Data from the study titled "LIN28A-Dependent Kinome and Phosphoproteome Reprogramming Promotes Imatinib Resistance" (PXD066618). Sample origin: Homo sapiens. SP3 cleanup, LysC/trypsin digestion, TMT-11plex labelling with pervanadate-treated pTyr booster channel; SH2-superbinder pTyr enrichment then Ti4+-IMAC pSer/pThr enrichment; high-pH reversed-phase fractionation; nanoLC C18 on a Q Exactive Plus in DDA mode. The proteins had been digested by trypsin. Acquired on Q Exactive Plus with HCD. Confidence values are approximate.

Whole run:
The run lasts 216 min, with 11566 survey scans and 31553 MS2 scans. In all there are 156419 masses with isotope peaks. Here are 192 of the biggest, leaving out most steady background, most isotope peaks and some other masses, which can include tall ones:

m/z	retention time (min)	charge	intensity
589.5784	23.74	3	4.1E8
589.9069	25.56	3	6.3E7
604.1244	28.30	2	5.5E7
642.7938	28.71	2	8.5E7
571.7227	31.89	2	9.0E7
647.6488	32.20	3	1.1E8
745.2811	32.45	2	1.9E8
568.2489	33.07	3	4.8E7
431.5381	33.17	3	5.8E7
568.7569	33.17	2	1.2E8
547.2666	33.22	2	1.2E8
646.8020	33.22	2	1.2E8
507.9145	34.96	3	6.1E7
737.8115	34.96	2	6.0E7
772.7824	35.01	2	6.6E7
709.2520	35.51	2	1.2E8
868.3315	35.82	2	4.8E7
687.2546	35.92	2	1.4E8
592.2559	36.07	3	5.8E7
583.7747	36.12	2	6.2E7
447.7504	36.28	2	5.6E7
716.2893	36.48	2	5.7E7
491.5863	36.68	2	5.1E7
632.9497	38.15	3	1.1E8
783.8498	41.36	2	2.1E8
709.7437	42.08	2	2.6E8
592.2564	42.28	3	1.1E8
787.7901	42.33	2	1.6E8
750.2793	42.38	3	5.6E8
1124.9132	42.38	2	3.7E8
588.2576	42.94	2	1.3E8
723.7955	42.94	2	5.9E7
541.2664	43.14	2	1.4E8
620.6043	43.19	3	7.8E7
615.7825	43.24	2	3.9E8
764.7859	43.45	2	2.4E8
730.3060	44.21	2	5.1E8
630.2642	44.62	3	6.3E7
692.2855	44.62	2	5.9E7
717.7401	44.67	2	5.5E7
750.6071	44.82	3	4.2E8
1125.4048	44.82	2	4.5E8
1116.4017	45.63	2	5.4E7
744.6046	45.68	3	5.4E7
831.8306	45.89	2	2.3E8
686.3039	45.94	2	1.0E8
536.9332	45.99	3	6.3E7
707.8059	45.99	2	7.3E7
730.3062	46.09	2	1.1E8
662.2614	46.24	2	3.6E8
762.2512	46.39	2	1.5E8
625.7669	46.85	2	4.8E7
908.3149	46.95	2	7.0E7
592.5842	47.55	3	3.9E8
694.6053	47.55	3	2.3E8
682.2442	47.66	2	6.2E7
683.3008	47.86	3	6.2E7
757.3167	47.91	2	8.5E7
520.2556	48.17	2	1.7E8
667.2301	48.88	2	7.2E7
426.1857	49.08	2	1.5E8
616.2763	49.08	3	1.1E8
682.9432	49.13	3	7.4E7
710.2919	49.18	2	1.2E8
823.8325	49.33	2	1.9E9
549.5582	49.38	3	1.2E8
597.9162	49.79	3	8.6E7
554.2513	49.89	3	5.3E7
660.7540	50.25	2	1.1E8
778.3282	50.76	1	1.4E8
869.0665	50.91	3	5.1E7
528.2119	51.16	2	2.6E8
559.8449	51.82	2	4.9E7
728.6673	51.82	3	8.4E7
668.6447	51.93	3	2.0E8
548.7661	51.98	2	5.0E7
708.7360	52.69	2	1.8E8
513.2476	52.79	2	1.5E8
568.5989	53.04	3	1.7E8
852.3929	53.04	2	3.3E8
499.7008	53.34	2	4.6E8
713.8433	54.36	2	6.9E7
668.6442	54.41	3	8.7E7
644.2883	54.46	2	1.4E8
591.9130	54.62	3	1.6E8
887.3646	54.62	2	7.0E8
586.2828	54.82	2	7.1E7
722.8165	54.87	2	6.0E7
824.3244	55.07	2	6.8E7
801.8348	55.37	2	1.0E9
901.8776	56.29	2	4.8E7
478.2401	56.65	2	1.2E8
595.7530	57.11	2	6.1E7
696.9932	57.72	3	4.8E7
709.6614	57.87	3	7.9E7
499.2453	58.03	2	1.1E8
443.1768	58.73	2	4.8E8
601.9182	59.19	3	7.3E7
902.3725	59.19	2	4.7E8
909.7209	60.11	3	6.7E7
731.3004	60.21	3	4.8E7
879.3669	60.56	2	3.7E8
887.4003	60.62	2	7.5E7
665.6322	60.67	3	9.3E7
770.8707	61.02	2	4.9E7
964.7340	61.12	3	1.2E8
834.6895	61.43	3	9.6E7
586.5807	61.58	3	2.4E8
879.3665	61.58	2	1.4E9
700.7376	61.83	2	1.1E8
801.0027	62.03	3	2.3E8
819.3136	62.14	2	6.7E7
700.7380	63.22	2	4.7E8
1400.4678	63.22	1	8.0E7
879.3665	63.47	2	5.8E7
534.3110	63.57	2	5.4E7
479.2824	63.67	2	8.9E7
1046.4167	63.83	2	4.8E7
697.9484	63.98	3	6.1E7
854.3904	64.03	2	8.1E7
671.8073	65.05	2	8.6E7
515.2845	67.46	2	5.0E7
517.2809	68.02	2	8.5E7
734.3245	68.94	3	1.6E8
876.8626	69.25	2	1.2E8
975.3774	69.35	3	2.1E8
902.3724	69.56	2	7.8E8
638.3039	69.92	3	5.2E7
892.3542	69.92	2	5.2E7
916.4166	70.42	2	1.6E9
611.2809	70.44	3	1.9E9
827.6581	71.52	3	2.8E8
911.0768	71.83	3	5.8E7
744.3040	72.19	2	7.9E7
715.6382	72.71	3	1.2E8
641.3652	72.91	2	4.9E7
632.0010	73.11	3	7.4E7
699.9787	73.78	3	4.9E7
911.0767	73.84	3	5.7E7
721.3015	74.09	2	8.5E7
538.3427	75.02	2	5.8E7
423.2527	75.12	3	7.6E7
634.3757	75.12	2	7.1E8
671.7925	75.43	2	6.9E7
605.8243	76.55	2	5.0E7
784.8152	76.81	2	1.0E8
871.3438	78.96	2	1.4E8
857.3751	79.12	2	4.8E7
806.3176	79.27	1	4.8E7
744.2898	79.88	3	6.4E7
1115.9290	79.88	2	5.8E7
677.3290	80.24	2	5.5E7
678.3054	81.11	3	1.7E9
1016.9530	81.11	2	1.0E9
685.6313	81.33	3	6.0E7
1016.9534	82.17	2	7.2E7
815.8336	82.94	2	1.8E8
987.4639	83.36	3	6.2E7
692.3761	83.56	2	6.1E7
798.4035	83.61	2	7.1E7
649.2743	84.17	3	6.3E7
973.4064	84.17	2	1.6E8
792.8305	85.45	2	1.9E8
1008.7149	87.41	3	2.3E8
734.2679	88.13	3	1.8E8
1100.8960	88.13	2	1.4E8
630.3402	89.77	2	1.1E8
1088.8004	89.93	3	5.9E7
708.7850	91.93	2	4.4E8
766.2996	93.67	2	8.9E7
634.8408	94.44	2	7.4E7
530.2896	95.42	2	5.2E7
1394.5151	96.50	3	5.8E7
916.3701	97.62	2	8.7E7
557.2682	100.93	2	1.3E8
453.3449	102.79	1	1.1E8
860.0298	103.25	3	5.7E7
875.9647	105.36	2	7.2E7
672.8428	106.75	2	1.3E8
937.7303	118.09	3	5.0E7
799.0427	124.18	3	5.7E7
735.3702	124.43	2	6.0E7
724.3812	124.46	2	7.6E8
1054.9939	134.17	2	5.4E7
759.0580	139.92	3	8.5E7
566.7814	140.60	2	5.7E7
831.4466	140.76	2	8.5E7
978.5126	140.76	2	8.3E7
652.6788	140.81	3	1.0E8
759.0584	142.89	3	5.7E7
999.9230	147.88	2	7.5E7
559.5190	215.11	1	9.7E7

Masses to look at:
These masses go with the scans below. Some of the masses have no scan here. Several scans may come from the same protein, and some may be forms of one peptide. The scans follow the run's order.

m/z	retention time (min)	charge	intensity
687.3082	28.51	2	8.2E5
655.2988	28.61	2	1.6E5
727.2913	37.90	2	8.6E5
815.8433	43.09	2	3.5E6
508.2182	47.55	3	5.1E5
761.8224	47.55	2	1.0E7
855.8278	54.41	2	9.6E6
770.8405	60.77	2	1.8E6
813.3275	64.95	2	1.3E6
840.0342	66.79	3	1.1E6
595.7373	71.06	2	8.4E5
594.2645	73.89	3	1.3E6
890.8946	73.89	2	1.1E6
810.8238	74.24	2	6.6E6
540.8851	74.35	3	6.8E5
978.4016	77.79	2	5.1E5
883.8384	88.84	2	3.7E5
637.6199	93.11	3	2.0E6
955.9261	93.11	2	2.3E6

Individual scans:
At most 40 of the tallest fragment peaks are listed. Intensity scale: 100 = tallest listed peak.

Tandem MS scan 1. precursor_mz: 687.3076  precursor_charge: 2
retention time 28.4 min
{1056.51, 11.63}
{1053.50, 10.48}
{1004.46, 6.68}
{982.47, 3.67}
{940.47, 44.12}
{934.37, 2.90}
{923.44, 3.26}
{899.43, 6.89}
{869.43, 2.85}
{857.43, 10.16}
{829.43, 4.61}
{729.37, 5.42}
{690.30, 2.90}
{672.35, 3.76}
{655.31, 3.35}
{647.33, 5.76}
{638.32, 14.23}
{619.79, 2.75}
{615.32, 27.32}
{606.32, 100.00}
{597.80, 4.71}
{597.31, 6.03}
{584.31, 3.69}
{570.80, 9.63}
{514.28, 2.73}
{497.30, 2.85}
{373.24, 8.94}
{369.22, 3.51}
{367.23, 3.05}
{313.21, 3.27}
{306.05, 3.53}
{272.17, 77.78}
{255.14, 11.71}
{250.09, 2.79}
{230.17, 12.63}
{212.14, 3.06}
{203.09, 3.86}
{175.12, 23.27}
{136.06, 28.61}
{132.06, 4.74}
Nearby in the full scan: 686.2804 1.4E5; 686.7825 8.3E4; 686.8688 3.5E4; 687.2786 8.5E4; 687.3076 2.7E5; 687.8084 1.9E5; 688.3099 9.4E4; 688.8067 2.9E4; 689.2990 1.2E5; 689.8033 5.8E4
Leading candidate: [TMT6plex]-M[Oxidation]NSTGGQT[Phospho]PR
Conf.: low
Not ruled out: [TMT6plex]-M[Oxidation]NST[Phospho]GGQTPR - very low; [TMT6plex]-M[Oxidation]NS[Phospho]TGGQTPR - very low
Peak annotations for the leading candidate:
175.12  y1+
230.17  cleaved tag
255.14  y2-NH3+
272.17  y2+
514.28  b3-CH4SO+
597.31  y6-H3PO4+
638.32  prec-H3PO4++
655.31  prec-CH4SO++
672.35  b5-CH4SO+
729.37  b6-CH4SO+
857.43  b7-CH4SO+
899.43  y9-H3PO4+
1004.46  b8-H3PO4+

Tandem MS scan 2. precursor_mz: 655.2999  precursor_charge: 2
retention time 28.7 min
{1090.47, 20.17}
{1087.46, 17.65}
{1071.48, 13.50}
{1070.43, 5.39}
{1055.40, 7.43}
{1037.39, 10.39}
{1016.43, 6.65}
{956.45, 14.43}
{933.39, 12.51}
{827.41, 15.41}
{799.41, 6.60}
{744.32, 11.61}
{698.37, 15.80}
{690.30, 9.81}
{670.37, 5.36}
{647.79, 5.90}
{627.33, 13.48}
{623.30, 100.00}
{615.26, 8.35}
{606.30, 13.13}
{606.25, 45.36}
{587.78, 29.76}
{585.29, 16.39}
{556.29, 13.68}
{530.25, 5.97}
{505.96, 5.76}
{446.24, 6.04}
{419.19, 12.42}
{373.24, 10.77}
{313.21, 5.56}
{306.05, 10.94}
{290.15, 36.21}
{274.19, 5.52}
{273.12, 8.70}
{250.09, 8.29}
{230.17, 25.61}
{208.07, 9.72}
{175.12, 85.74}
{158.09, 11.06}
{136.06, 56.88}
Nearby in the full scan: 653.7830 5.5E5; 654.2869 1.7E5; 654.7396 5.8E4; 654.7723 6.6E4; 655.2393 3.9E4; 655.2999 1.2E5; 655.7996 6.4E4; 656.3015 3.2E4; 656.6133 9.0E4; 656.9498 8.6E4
Leading candidate: [TMT6plex]-M[Oxidation]NEAAEEDR
Conf.: high
Peak annotations:
158.09  y1-NH3+
175.12  y1+
230.17  cleaved tag
273.12  y2-NH3+
290.15  y2+
419.19  y3+
556.29  b3-CH4SO+
623.30  prec-CH4SO++
627.33  b4-CH4SO+
690.30  y6+
698.37  b5-CH4SO+
827.41  b6-CH4SO+
933.39  y8+
956.45  b7-CH4SO+
1071.48  b8-CH4SO+

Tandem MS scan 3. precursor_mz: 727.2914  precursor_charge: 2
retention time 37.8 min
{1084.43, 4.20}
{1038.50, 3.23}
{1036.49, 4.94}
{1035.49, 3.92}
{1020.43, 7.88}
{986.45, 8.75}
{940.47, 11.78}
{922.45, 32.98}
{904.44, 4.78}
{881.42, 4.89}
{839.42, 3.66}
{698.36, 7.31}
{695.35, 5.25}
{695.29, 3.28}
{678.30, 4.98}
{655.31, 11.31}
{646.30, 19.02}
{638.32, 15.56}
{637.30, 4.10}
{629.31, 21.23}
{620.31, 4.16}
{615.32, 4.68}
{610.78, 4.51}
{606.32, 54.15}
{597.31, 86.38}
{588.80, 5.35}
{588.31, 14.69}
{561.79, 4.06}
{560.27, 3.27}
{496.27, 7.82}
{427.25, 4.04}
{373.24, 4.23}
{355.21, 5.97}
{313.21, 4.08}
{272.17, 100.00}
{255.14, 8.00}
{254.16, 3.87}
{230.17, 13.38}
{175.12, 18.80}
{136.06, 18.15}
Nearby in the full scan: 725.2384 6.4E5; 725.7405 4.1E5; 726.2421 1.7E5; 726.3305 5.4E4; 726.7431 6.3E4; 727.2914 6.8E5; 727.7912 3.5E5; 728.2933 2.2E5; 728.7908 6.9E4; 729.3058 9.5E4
Leading candidate: [TMT6plex]-M[Oxidation]NS[Phospho]TGGQT[Phospho]PR
Conf.: fairly high
Peak annotations:
175.12  y1+
230.17  cleaved tag
254.16  y2-H2O+
255.14  y2-NH3+
272.17  y2+
355.21  y3-H3PO4+
427.25  b2-CH4SO+
560.27  b3-H3PO4+
597.31  y6-H3PO4+
678.30  prec-H3PO4++
695.29  y6+
698.36  y7-H3PO4+
1084.43  b8-H3PO4+

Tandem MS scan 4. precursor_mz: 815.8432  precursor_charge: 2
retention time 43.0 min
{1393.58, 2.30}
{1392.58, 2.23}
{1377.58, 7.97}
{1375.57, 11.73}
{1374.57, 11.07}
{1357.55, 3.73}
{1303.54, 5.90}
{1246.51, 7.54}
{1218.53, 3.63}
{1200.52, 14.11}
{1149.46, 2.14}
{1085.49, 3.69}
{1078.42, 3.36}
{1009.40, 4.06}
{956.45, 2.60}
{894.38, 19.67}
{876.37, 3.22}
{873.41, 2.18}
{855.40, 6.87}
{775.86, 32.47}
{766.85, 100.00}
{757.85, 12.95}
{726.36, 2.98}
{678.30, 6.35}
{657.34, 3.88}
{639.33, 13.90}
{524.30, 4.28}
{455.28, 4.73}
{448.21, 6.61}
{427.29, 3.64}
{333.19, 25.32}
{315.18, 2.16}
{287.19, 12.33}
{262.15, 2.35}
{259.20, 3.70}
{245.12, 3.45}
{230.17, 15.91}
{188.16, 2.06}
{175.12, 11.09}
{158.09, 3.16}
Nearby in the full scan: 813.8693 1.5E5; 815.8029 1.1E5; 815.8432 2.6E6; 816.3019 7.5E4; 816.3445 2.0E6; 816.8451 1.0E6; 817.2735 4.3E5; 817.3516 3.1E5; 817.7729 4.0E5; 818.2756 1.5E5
Leading candidate: [TMT6plex]-GPAS[Phospho]DSETEDASR
Conf.: high
Peak annotations:
158.09  y1-NH3+
175.12  y1+
230.17  cleaved tag
245.12  y2-NH3+
259.20  a1+
262.15  y2+
287.19  b1+
315.18  y3-H2O+
333.19  y3+
427.29  a3+
448.21  y4+
455.28  b3+
524.30  b4-H3PO4+
639.33  b5-H3PO4+
678.30  y6+
726.36  b6-H3PO4+
766.85  prec-H3PO4++
855.40  b7-H3PO4+
876.37  y8-H2O+
894.38  y8+
956.45  b8-H3PO4+
1009.40  y9+
1078.42  y10-H3PO4+
1085.49  b9-H3PO4+
1149.46  y11-H3PO4+
1200.52  b10-H3PO4+
1246.51  y12-H3PO4+

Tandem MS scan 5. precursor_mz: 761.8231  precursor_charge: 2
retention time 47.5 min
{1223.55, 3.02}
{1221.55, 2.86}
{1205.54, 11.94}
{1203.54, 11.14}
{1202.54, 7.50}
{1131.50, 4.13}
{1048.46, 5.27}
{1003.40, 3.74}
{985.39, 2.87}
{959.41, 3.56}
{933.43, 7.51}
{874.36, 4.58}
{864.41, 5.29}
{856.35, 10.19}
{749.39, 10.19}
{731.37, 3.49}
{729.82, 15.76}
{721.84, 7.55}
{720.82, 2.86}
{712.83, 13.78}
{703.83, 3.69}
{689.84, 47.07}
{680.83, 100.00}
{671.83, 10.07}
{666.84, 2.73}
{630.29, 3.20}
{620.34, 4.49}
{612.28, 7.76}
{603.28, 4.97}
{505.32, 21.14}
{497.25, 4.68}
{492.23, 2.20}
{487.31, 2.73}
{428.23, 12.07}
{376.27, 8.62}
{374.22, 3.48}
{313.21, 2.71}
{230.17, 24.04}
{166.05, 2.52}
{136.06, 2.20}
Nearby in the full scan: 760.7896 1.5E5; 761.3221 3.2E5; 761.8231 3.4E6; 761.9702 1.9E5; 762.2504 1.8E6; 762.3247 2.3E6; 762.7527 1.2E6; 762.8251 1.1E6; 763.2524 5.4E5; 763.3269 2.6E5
Leading candidate: [TMT6plex]-M[Oxidation]DS[Phospho]DEDEK[TMT6plex]
Conf.: high
Peak annotations:
230.17  cleaved tag
376.27  y1+
428.23  b2-CH4SO+
487.31  y2-H2O+
492.23  b2+
505.32  y2+
620.34  y3+
712.83  prec-H3PO4++
729.82  prec-CH4SO++
731.37  y4-H2O+
749.39  y4+
864.41  y5+
933.43  y6-H3PO4+
1048.46  y7-H3PO4+

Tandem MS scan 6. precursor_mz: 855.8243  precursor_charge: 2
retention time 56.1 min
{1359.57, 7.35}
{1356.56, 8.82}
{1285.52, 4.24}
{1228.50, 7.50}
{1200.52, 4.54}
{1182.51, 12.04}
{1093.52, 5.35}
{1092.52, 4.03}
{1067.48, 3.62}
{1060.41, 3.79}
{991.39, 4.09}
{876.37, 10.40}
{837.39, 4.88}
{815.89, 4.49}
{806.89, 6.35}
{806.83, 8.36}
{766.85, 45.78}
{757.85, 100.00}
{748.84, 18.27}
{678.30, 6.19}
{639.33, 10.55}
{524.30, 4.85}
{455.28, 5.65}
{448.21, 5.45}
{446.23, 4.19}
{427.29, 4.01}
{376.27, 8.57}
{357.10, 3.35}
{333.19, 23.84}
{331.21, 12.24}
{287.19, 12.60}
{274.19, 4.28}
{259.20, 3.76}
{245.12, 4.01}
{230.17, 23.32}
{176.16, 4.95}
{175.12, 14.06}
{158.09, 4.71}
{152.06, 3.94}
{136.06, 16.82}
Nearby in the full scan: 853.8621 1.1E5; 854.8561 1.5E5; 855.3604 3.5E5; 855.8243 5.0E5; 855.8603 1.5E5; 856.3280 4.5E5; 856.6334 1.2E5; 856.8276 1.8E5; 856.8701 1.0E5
Compared with scan 4, the neutral mass is about 79.96 Da heavier. Recurring here: that scan's b1+, b3+, y1+, y3+, y4+ and y6+.
Leading candidate: [TMT6plex]-GPAS[Phospho]DS[Phospho]ETEDASR
Conf.: high
Peak annotations:
158.09  y1-NH3+
175.12  y1+
230.17  cleaved tag
245.12  y2-NH3+
259.20  a1+
287.19  b1+
333.19  y3+
427.29  a3+
448.21  y4+
455.28  b3+
524.30  b4-H3PO4+
639.33  b5-H3PO4+
678.30  y6+
806.83  prec-H3PO4++
876.37  y8-H3PO4+
991.39  y9-H3PO4+

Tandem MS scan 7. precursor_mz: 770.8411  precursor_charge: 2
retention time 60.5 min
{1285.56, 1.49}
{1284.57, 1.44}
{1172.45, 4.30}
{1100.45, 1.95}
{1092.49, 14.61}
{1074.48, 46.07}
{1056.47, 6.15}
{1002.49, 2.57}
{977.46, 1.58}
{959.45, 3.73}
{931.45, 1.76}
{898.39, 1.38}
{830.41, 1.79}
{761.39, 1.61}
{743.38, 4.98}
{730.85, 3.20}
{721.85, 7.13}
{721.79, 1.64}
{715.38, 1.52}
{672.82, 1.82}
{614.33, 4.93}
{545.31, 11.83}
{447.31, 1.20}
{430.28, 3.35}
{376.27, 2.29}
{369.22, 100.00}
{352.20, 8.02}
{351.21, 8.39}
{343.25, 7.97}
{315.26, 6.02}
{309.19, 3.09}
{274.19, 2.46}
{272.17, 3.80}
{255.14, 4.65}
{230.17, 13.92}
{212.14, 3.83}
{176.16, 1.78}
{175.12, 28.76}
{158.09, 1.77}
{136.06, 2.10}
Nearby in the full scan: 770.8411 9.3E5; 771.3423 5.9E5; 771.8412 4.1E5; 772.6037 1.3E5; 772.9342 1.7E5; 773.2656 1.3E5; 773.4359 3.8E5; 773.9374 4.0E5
Leading candidate: [TMT6plex]-ISDSES[Phospho]EDPPR
Conf.: medium
Not ruled out: [TMT6plex]-ISDS[Phospho]ESEDPPR - very low
Peak annotations for the leading candidate:
158.09  y1-NH3+
175.12  y1+
230.17  cleaved tag
255.14  y2-NH3+
272.17  y2+
315.26  a1+
343.25  b1+
351.21  y3-H2O+
352.20  y3-NH3+
369.22  y3+
430.28  b2+
545.31  b3+
614.33  b4-H2O+
721.85  prec-H3PO4++
743.38  b5-H2O+
761.39  b5+
830.41  b6-H3PO4+
898.39  y8-H3PO4+
959.45  b7-H3PO4+
1074.48  b8-H3PO4+
1100.45  y10-H3PO4+
1172.45  b8+

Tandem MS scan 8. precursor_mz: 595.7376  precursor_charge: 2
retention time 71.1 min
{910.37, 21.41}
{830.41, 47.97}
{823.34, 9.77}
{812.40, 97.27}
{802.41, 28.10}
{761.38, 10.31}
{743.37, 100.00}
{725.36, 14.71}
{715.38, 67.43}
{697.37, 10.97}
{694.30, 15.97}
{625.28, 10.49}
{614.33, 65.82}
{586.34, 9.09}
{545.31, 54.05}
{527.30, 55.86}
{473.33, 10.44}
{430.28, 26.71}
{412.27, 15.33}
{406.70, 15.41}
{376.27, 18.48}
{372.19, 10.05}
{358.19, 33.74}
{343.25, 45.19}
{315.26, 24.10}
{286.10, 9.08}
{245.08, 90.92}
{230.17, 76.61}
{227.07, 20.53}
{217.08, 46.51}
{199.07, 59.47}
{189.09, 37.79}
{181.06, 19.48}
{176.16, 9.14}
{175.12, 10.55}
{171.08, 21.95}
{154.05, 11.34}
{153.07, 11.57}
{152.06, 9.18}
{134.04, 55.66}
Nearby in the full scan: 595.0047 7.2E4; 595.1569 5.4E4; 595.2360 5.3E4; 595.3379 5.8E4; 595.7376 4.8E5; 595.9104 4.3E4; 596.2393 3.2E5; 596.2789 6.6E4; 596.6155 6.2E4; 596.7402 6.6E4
Leading candidate: [TMT6plex]-LSDS[Phospho]ESED
Conf.: fairly high
Not ruled out: [TMT6plex]-IS[Phospho]DSESED - very low
Peak annotations for the leading candidate:
134.04  y1+
189.09  internal-ES-CO
199.07  internal-ES-H2O
217.08  internal-ES
230.17  cleaved tag
245.08  y2-H2O+
315.26  a1+
343.25  b1+
412.27  b2-H2O+
430.28  b2+
527.30  b3-H2O+
545.31  b3+
614.33  b4-H3PO4+
694.30  b4-H2O+
743.37  b5-H3PO4+
823.34  b5-H2O+
830.41  b6-H3PO4+
910.37  b6-H2O+

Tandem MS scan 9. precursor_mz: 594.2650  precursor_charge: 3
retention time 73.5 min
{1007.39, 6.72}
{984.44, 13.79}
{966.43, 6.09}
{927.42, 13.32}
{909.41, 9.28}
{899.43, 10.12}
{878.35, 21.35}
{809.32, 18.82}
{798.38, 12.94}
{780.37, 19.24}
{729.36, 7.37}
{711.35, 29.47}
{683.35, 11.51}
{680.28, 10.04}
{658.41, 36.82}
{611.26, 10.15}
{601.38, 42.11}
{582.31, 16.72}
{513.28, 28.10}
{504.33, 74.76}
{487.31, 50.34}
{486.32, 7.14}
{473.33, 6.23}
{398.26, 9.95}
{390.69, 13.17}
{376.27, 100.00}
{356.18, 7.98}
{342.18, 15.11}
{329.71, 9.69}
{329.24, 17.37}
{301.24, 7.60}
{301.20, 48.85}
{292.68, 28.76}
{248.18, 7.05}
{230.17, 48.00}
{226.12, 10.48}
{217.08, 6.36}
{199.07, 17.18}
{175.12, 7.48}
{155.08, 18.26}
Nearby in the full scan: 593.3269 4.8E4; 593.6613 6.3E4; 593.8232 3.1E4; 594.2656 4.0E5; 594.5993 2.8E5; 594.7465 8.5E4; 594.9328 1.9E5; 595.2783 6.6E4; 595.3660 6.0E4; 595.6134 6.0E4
Leading candidate: [TMT6plex]-VS[Phospho]DS[Phospho]ESEGPQK[TMT6plex]
Conf.: low
Not ruled out: [TMT6plex]-VS[Phospho]DSES[Phospho]EGPQK[TMT6plex] - low
Peak annotations for the leading candidate:
155.08  internal-GP
199.07  internal-ES-H2O
217.08  internal-ES
226.12  internal-PQ
230.17  cleaved tag
292.68  y3-NH3++
301.20  y3++
301.24  a1+
329.24  b1+
329.71  y4++
376.27  y1+
398.26  b2-H3PO4+
486.32  y2-H2O+
487.31  y2-NH3+
504.33  y2+
513.28  b3-H3PO4+
601.38  y3+
611.26  b3+
658.41  y4+
680.28  b4-H3PO4+
809.32  b5-H3PO4+

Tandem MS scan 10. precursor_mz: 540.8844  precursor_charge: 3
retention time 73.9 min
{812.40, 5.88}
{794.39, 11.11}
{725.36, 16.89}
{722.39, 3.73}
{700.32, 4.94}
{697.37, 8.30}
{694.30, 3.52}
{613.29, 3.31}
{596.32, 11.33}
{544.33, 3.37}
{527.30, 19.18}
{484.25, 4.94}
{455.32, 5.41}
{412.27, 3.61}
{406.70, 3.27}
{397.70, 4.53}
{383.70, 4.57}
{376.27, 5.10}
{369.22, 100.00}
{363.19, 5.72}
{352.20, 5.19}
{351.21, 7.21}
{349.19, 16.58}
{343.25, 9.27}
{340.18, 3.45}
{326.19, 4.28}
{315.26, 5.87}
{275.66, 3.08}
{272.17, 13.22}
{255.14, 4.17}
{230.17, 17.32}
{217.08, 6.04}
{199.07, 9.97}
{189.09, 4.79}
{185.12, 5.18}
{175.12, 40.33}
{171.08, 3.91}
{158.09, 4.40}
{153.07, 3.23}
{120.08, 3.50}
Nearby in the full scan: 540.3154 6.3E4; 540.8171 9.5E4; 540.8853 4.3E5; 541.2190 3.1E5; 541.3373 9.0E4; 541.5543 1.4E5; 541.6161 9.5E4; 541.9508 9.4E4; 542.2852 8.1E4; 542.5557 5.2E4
Leading candidate: [TMT6plex]-IS[Phospho]DS[Phospho]ESEDPPR
Conf.: fairly high
Peak annotations:
158.09  y1-NH3+
175.12  y1+
185.12  y3++
189.09  internal-ES-CO
199.07  internal-ES-H2O
217.08  internal-ES
230.17  cleaved tag
255.14  y2-NH3+
272.17  y2+
315.26  a1+
343.25  b1+
351.21  y3-H2O+
352.20  y3-NH3+
369.22  y3+
412.27  b2-H3PO4+
484.25  y4+
527.30  b3-H3PO4+
613.29  y5+
694.30  b4-H3PO4+
700.32  y6+

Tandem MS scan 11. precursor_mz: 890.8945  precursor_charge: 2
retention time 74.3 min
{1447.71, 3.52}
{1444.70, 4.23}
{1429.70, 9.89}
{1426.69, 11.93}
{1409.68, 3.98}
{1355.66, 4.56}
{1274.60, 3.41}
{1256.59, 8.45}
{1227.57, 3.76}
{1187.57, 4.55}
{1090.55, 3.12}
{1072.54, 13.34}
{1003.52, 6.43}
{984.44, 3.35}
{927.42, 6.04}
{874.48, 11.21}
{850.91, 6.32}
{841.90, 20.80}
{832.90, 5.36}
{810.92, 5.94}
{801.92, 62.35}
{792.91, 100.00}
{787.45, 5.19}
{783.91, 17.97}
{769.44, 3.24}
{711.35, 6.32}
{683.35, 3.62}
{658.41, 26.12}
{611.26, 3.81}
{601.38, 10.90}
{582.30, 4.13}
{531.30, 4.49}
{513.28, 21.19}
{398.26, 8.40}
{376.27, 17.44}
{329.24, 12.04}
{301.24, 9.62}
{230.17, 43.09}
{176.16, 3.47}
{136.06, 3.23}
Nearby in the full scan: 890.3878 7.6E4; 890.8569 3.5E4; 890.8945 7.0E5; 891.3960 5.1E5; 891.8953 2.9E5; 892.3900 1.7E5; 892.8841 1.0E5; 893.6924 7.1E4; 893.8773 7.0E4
Leading candidate: [TMT6plex]-VS[Phospho]DS[Phospho]ESEGPQK[TMT6plex]
Conf.: high
Peak annotations:
230.17  cleaved tag
301.24  a1+
329.24  b1+
376.27  y1+
398.26  b2-H3PO4+
513.28  b3-H3PO4+
601.38  y3+
611.26  b3+
658.41  y4+
769.44  y5-H2O+
787.45  y5+
841.90  prec-H3PO4++
874.48  y6+
1003.52  y7+
1072.54  y8-H3PO4+
1187.57  y9-H3PO4+

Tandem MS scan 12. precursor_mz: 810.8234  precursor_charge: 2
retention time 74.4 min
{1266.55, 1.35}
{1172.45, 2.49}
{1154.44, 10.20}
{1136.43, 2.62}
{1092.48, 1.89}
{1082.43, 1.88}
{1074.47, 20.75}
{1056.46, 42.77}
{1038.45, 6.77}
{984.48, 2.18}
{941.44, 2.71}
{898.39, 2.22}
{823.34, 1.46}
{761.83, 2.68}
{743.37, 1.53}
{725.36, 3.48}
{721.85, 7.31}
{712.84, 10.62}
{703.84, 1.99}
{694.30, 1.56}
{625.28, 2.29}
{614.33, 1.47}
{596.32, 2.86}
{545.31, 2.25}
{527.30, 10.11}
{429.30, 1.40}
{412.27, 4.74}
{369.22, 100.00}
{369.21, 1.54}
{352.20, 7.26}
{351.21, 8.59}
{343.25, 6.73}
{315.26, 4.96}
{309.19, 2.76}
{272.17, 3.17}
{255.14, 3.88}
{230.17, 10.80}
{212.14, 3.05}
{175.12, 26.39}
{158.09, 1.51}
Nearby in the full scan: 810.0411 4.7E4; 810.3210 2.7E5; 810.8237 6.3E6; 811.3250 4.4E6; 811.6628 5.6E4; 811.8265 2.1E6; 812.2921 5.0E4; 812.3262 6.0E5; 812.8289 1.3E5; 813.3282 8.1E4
Same neutral mass as scan 10, at another charge and at about the same time. A modification may sit on another residue here, which would move the fragments between the two sites. Shared peaks include that scan's b1+, y1+, y2+ and y3+.
Leading candidate: [TMT6plex]-IS[Phospho]DSES[Phospho]EDPPR
Conf.: fairly high
Peak annotations:
158.09  y1-NH3+
175.12  y1+
230.17  cleaved tag
255.14  y2-NH3+
272.17  y2+
315.26  a1+
343.25  b1+
351.21  y3-H2O+
352.20  y3-NH3+
369.22  y3+
412.27  b2-H3PO4+
527.30  b3-H3PO4+
614.33  b4-H3PO4+
625.28  b3+
694.30  b4-H2O+
743.37  b5-H3PO4+
761.83  prec-H3PO4++
823.34  b5-H2O+
898.39  y8-H3PO4+
1154.44  b8-H3PO4+

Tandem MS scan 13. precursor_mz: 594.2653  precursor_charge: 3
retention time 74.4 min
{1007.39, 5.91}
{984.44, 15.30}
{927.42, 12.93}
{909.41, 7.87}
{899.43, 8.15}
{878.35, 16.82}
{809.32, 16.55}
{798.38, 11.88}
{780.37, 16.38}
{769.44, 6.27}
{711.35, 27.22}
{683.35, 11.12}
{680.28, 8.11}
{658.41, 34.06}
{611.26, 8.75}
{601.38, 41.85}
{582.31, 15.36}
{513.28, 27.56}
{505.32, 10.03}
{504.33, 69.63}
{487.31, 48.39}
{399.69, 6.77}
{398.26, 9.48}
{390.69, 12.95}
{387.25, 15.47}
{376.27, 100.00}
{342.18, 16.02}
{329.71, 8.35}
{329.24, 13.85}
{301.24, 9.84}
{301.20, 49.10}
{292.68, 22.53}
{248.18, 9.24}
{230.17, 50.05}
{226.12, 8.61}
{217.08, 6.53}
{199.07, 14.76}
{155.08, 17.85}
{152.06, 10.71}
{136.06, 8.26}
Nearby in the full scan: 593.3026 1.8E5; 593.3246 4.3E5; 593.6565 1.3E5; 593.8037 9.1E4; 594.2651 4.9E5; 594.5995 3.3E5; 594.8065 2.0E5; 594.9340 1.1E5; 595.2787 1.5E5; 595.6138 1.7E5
The same neutral mass as scan 11, at another charge and at about the same time. Recurring here: that scan's b1+, b3+, y1+, y3+ and y4+.
Leading candidate: [TMT6plex]-VS[Phospho]DS[Phospho]ESEGPQK[TMT6plex]
Conf.: fairly high
Peak annotations:
155.08  internal-GP
199.07  internal-ES-H2O
217.08  internal-ES
226.12  internal-PQ
230.17  cleaved tag
292.68  y3-NH3++
301.20  y3++
301.24  a1+
329.24  b1+
329.71  y4++
376.27  y1+
398.26  b2-H3PO4+
487.31  y2-NH3+
504.33  y2+
513.28  b3-H3PO4+
601.38  y3+
611.26  b3+
658.41  y4+
680.28  b4-H3PO4+
769.44  y5-H2O+
809.32  b5-H3PO4+

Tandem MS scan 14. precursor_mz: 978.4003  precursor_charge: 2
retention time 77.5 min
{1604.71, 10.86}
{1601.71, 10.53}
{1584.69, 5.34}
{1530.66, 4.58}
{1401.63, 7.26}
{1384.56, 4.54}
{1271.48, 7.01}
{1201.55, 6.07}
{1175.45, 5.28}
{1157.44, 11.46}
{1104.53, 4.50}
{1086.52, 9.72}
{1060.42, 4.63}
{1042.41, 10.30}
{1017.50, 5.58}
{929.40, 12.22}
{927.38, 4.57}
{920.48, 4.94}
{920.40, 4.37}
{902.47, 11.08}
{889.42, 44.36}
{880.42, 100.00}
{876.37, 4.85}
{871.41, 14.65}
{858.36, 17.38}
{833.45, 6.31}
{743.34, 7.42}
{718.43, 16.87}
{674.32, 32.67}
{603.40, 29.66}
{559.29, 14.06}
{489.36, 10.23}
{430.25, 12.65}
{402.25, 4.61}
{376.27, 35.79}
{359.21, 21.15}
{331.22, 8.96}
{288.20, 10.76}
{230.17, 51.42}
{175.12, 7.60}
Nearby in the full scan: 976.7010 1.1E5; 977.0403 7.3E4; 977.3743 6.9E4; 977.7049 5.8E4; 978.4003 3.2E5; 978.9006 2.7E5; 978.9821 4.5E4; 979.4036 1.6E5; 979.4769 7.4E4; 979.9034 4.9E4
Leading candidate: [TMT6plex]-EAEDS[Phospho]DS[Phospho]DDNIK[TMT6plex]
Conf.: high
Peak annotations:
230.17  cleaved tag
331.22  a1+
359.21  b1+
376.27  y1+
402.25  a2+
430.25  b2+
489.36  y2+
559.29  b3+
603.40  y3+
674.32  b4+
718.43  y4+
743.34  b5-H3PO4+
833.45  y5+
858.36  b6-H3PO4+
902.47  y6-H3PO4+
929.40  prec-H3PO4++
1017.50  y7-H3PO4+

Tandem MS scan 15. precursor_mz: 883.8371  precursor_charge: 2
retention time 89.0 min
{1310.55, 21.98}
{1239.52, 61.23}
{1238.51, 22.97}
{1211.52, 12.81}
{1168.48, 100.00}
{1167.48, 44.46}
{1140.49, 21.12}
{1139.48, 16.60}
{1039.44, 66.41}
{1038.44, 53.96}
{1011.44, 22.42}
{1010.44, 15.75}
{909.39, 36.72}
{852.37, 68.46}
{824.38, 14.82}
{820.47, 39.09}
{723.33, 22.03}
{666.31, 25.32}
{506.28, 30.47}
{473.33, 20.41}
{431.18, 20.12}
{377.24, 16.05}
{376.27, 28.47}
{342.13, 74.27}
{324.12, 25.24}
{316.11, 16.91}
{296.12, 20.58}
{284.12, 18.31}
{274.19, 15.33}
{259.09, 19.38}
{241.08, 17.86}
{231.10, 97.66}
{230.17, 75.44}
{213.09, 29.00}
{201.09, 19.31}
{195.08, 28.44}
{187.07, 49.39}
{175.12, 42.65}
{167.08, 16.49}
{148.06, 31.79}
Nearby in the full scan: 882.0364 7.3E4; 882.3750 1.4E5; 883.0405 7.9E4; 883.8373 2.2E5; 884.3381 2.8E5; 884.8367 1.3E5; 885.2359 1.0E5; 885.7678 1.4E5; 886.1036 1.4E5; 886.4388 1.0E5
Leading candidate: [TMT6plex]-FEC[Carbamidomethyl]GEGEEAAET[Phospho]E
Conf.: high
Peak annotations:
148.06  y1+
230.17  cleaved tag
231.10  y2-H3PO4+
316.11  internal-EGE
377.24  b1+
431.18  y4-H3PO4+
506.28  b2+
666.31  b3+
723.33  b4+
824.38  a5+
852.37  b5+
909.39  b6+
1010.44  a7+
1038.44  b7+
1039.44  b7+ isotope
1139.48  a8+
1140.49  a8+ isotope
1167.48  b8+
1238.51  b9+

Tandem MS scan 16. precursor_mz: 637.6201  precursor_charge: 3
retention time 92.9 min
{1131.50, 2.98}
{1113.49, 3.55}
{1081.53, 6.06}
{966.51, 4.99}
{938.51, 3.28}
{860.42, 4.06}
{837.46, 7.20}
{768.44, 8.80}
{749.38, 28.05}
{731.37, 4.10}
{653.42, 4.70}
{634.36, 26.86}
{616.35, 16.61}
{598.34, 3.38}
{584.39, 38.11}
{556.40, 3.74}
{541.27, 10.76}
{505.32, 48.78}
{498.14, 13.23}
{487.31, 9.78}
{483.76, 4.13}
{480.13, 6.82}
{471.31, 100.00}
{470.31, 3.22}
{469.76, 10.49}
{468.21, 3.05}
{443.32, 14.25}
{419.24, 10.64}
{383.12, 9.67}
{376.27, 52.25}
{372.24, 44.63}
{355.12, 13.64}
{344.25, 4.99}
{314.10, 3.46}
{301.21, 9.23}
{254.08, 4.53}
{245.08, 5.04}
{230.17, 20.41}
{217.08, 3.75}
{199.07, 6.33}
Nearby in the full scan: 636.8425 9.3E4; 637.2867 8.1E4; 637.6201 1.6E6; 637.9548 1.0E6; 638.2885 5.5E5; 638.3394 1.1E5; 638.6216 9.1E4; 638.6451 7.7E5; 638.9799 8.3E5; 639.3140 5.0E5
Leading candidate: [TMT6plex]-AAVLS[Phospho]DS[Phospho]EDEEK[TMT6plex]
Conf.: high
Peak annotations:
217.08  internal-ED-CO
230.17  cleaved tag
245.08  internal-ED
301.21  b1+
344.25  a2+
372.24  b2+
376.27  y1+
443.32  a3+
471.31  b3+
487.31  y2-H2O+
505.32  y2+
556.40  a4+
584.39  b4+
616.35  y3-H2O+
634.36  y3+
653.42  b5-H3PO4+
731.37  y4-H2O+
749.38  y4+
768.44  b6-H3PO4+
860.42  y5-H2O+

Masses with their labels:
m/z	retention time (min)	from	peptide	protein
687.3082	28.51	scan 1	[TMT6plex]-M[Oxidation]NSTGGQT[Phospho]PR (site uncertain)	IWS1
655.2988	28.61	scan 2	[TMT6plex]-M[Oxidation]NEAAEEDR	IWS1
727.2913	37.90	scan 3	[TMT6plex]-M[Oxidation]NS[Phospho]TGGQT[Phospho]PR	IWS1
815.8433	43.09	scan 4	[TMT6plex]-GPAS[Phospho]DSETEDASR	IWS1
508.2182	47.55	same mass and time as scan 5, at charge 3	[TMT6plex]-M[Oxidation]DS[Phospho]DEDEK[TMT6plex]	IWS1
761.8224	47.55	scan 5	[TMT6plex]-M[Oxidation]DS[Phospho]DEDEK[TMT6plex]	IWS1
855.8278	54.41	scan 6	[TMT6plex]-GPAS[Phospho]DS[Phospho]ETEDASR	IWS1
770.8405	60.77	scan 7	[TMT6plex]-ISDSES[Phospho]EDPPR (site uncertain)	IWS1
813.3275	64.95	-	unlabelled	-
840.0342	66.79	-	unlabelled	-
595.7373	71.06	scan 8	[TMT6plex]-LSDS[Phospho]ESED (site uncertain)	IWS1 (or a close relative)
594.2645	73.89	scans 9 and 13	[TMT6plex]-VS[Phospho]DS[Phospho]ESEGPQK[TMT6plex]	IWS1
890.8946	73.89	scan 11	[TMT6plex]-VS[Phospho]DS[Phospho]ESEGPQK[TMT6plex]	IWS1
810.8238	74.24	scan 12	[TMT6plex]-IS[Phospho]DSES[Phospho]EDPPR	IWS1
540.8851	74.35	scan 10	[TMT6plex]-IS[Phospho]DS[Phospho]ESEDPPR	IWS1
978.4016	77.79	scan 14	[TMT6plex]-EAEDS[Phospho]DS[Phospho]DDNIK[TMT6plex]	IWS1
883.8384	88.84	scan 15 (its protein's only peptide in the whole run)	[TMT6plex]-FEC[Carbamidomethyl]GEGEEAAET[Phospho]E	TSFM (rests on one peptide)
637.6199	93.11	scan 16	[TMT6plex]-AAVLS[Phospho]DS[Phospho]EDEEK[TMT6plex]	IWS1
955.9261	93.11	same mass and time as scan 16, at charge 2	[TMT6plex]-AAVLS[Phospho]DS[Phospho]EDEEK[TMT6plex]	IWS1

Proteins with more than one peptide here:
- Scans 1, 2, 3, 4, 5, 6, 7, 8, 9, 10, 11, 12, 13, 14 and 16: 9 peptides of Protein IWS1 homolog (IWS1, Q96ST2). These scans cover residues 247-257, 299-322, 375-382, 394-405, 507-518, 567-575 and 718-727 of its 819 residues. 1 of the peptides could also come from a close relative.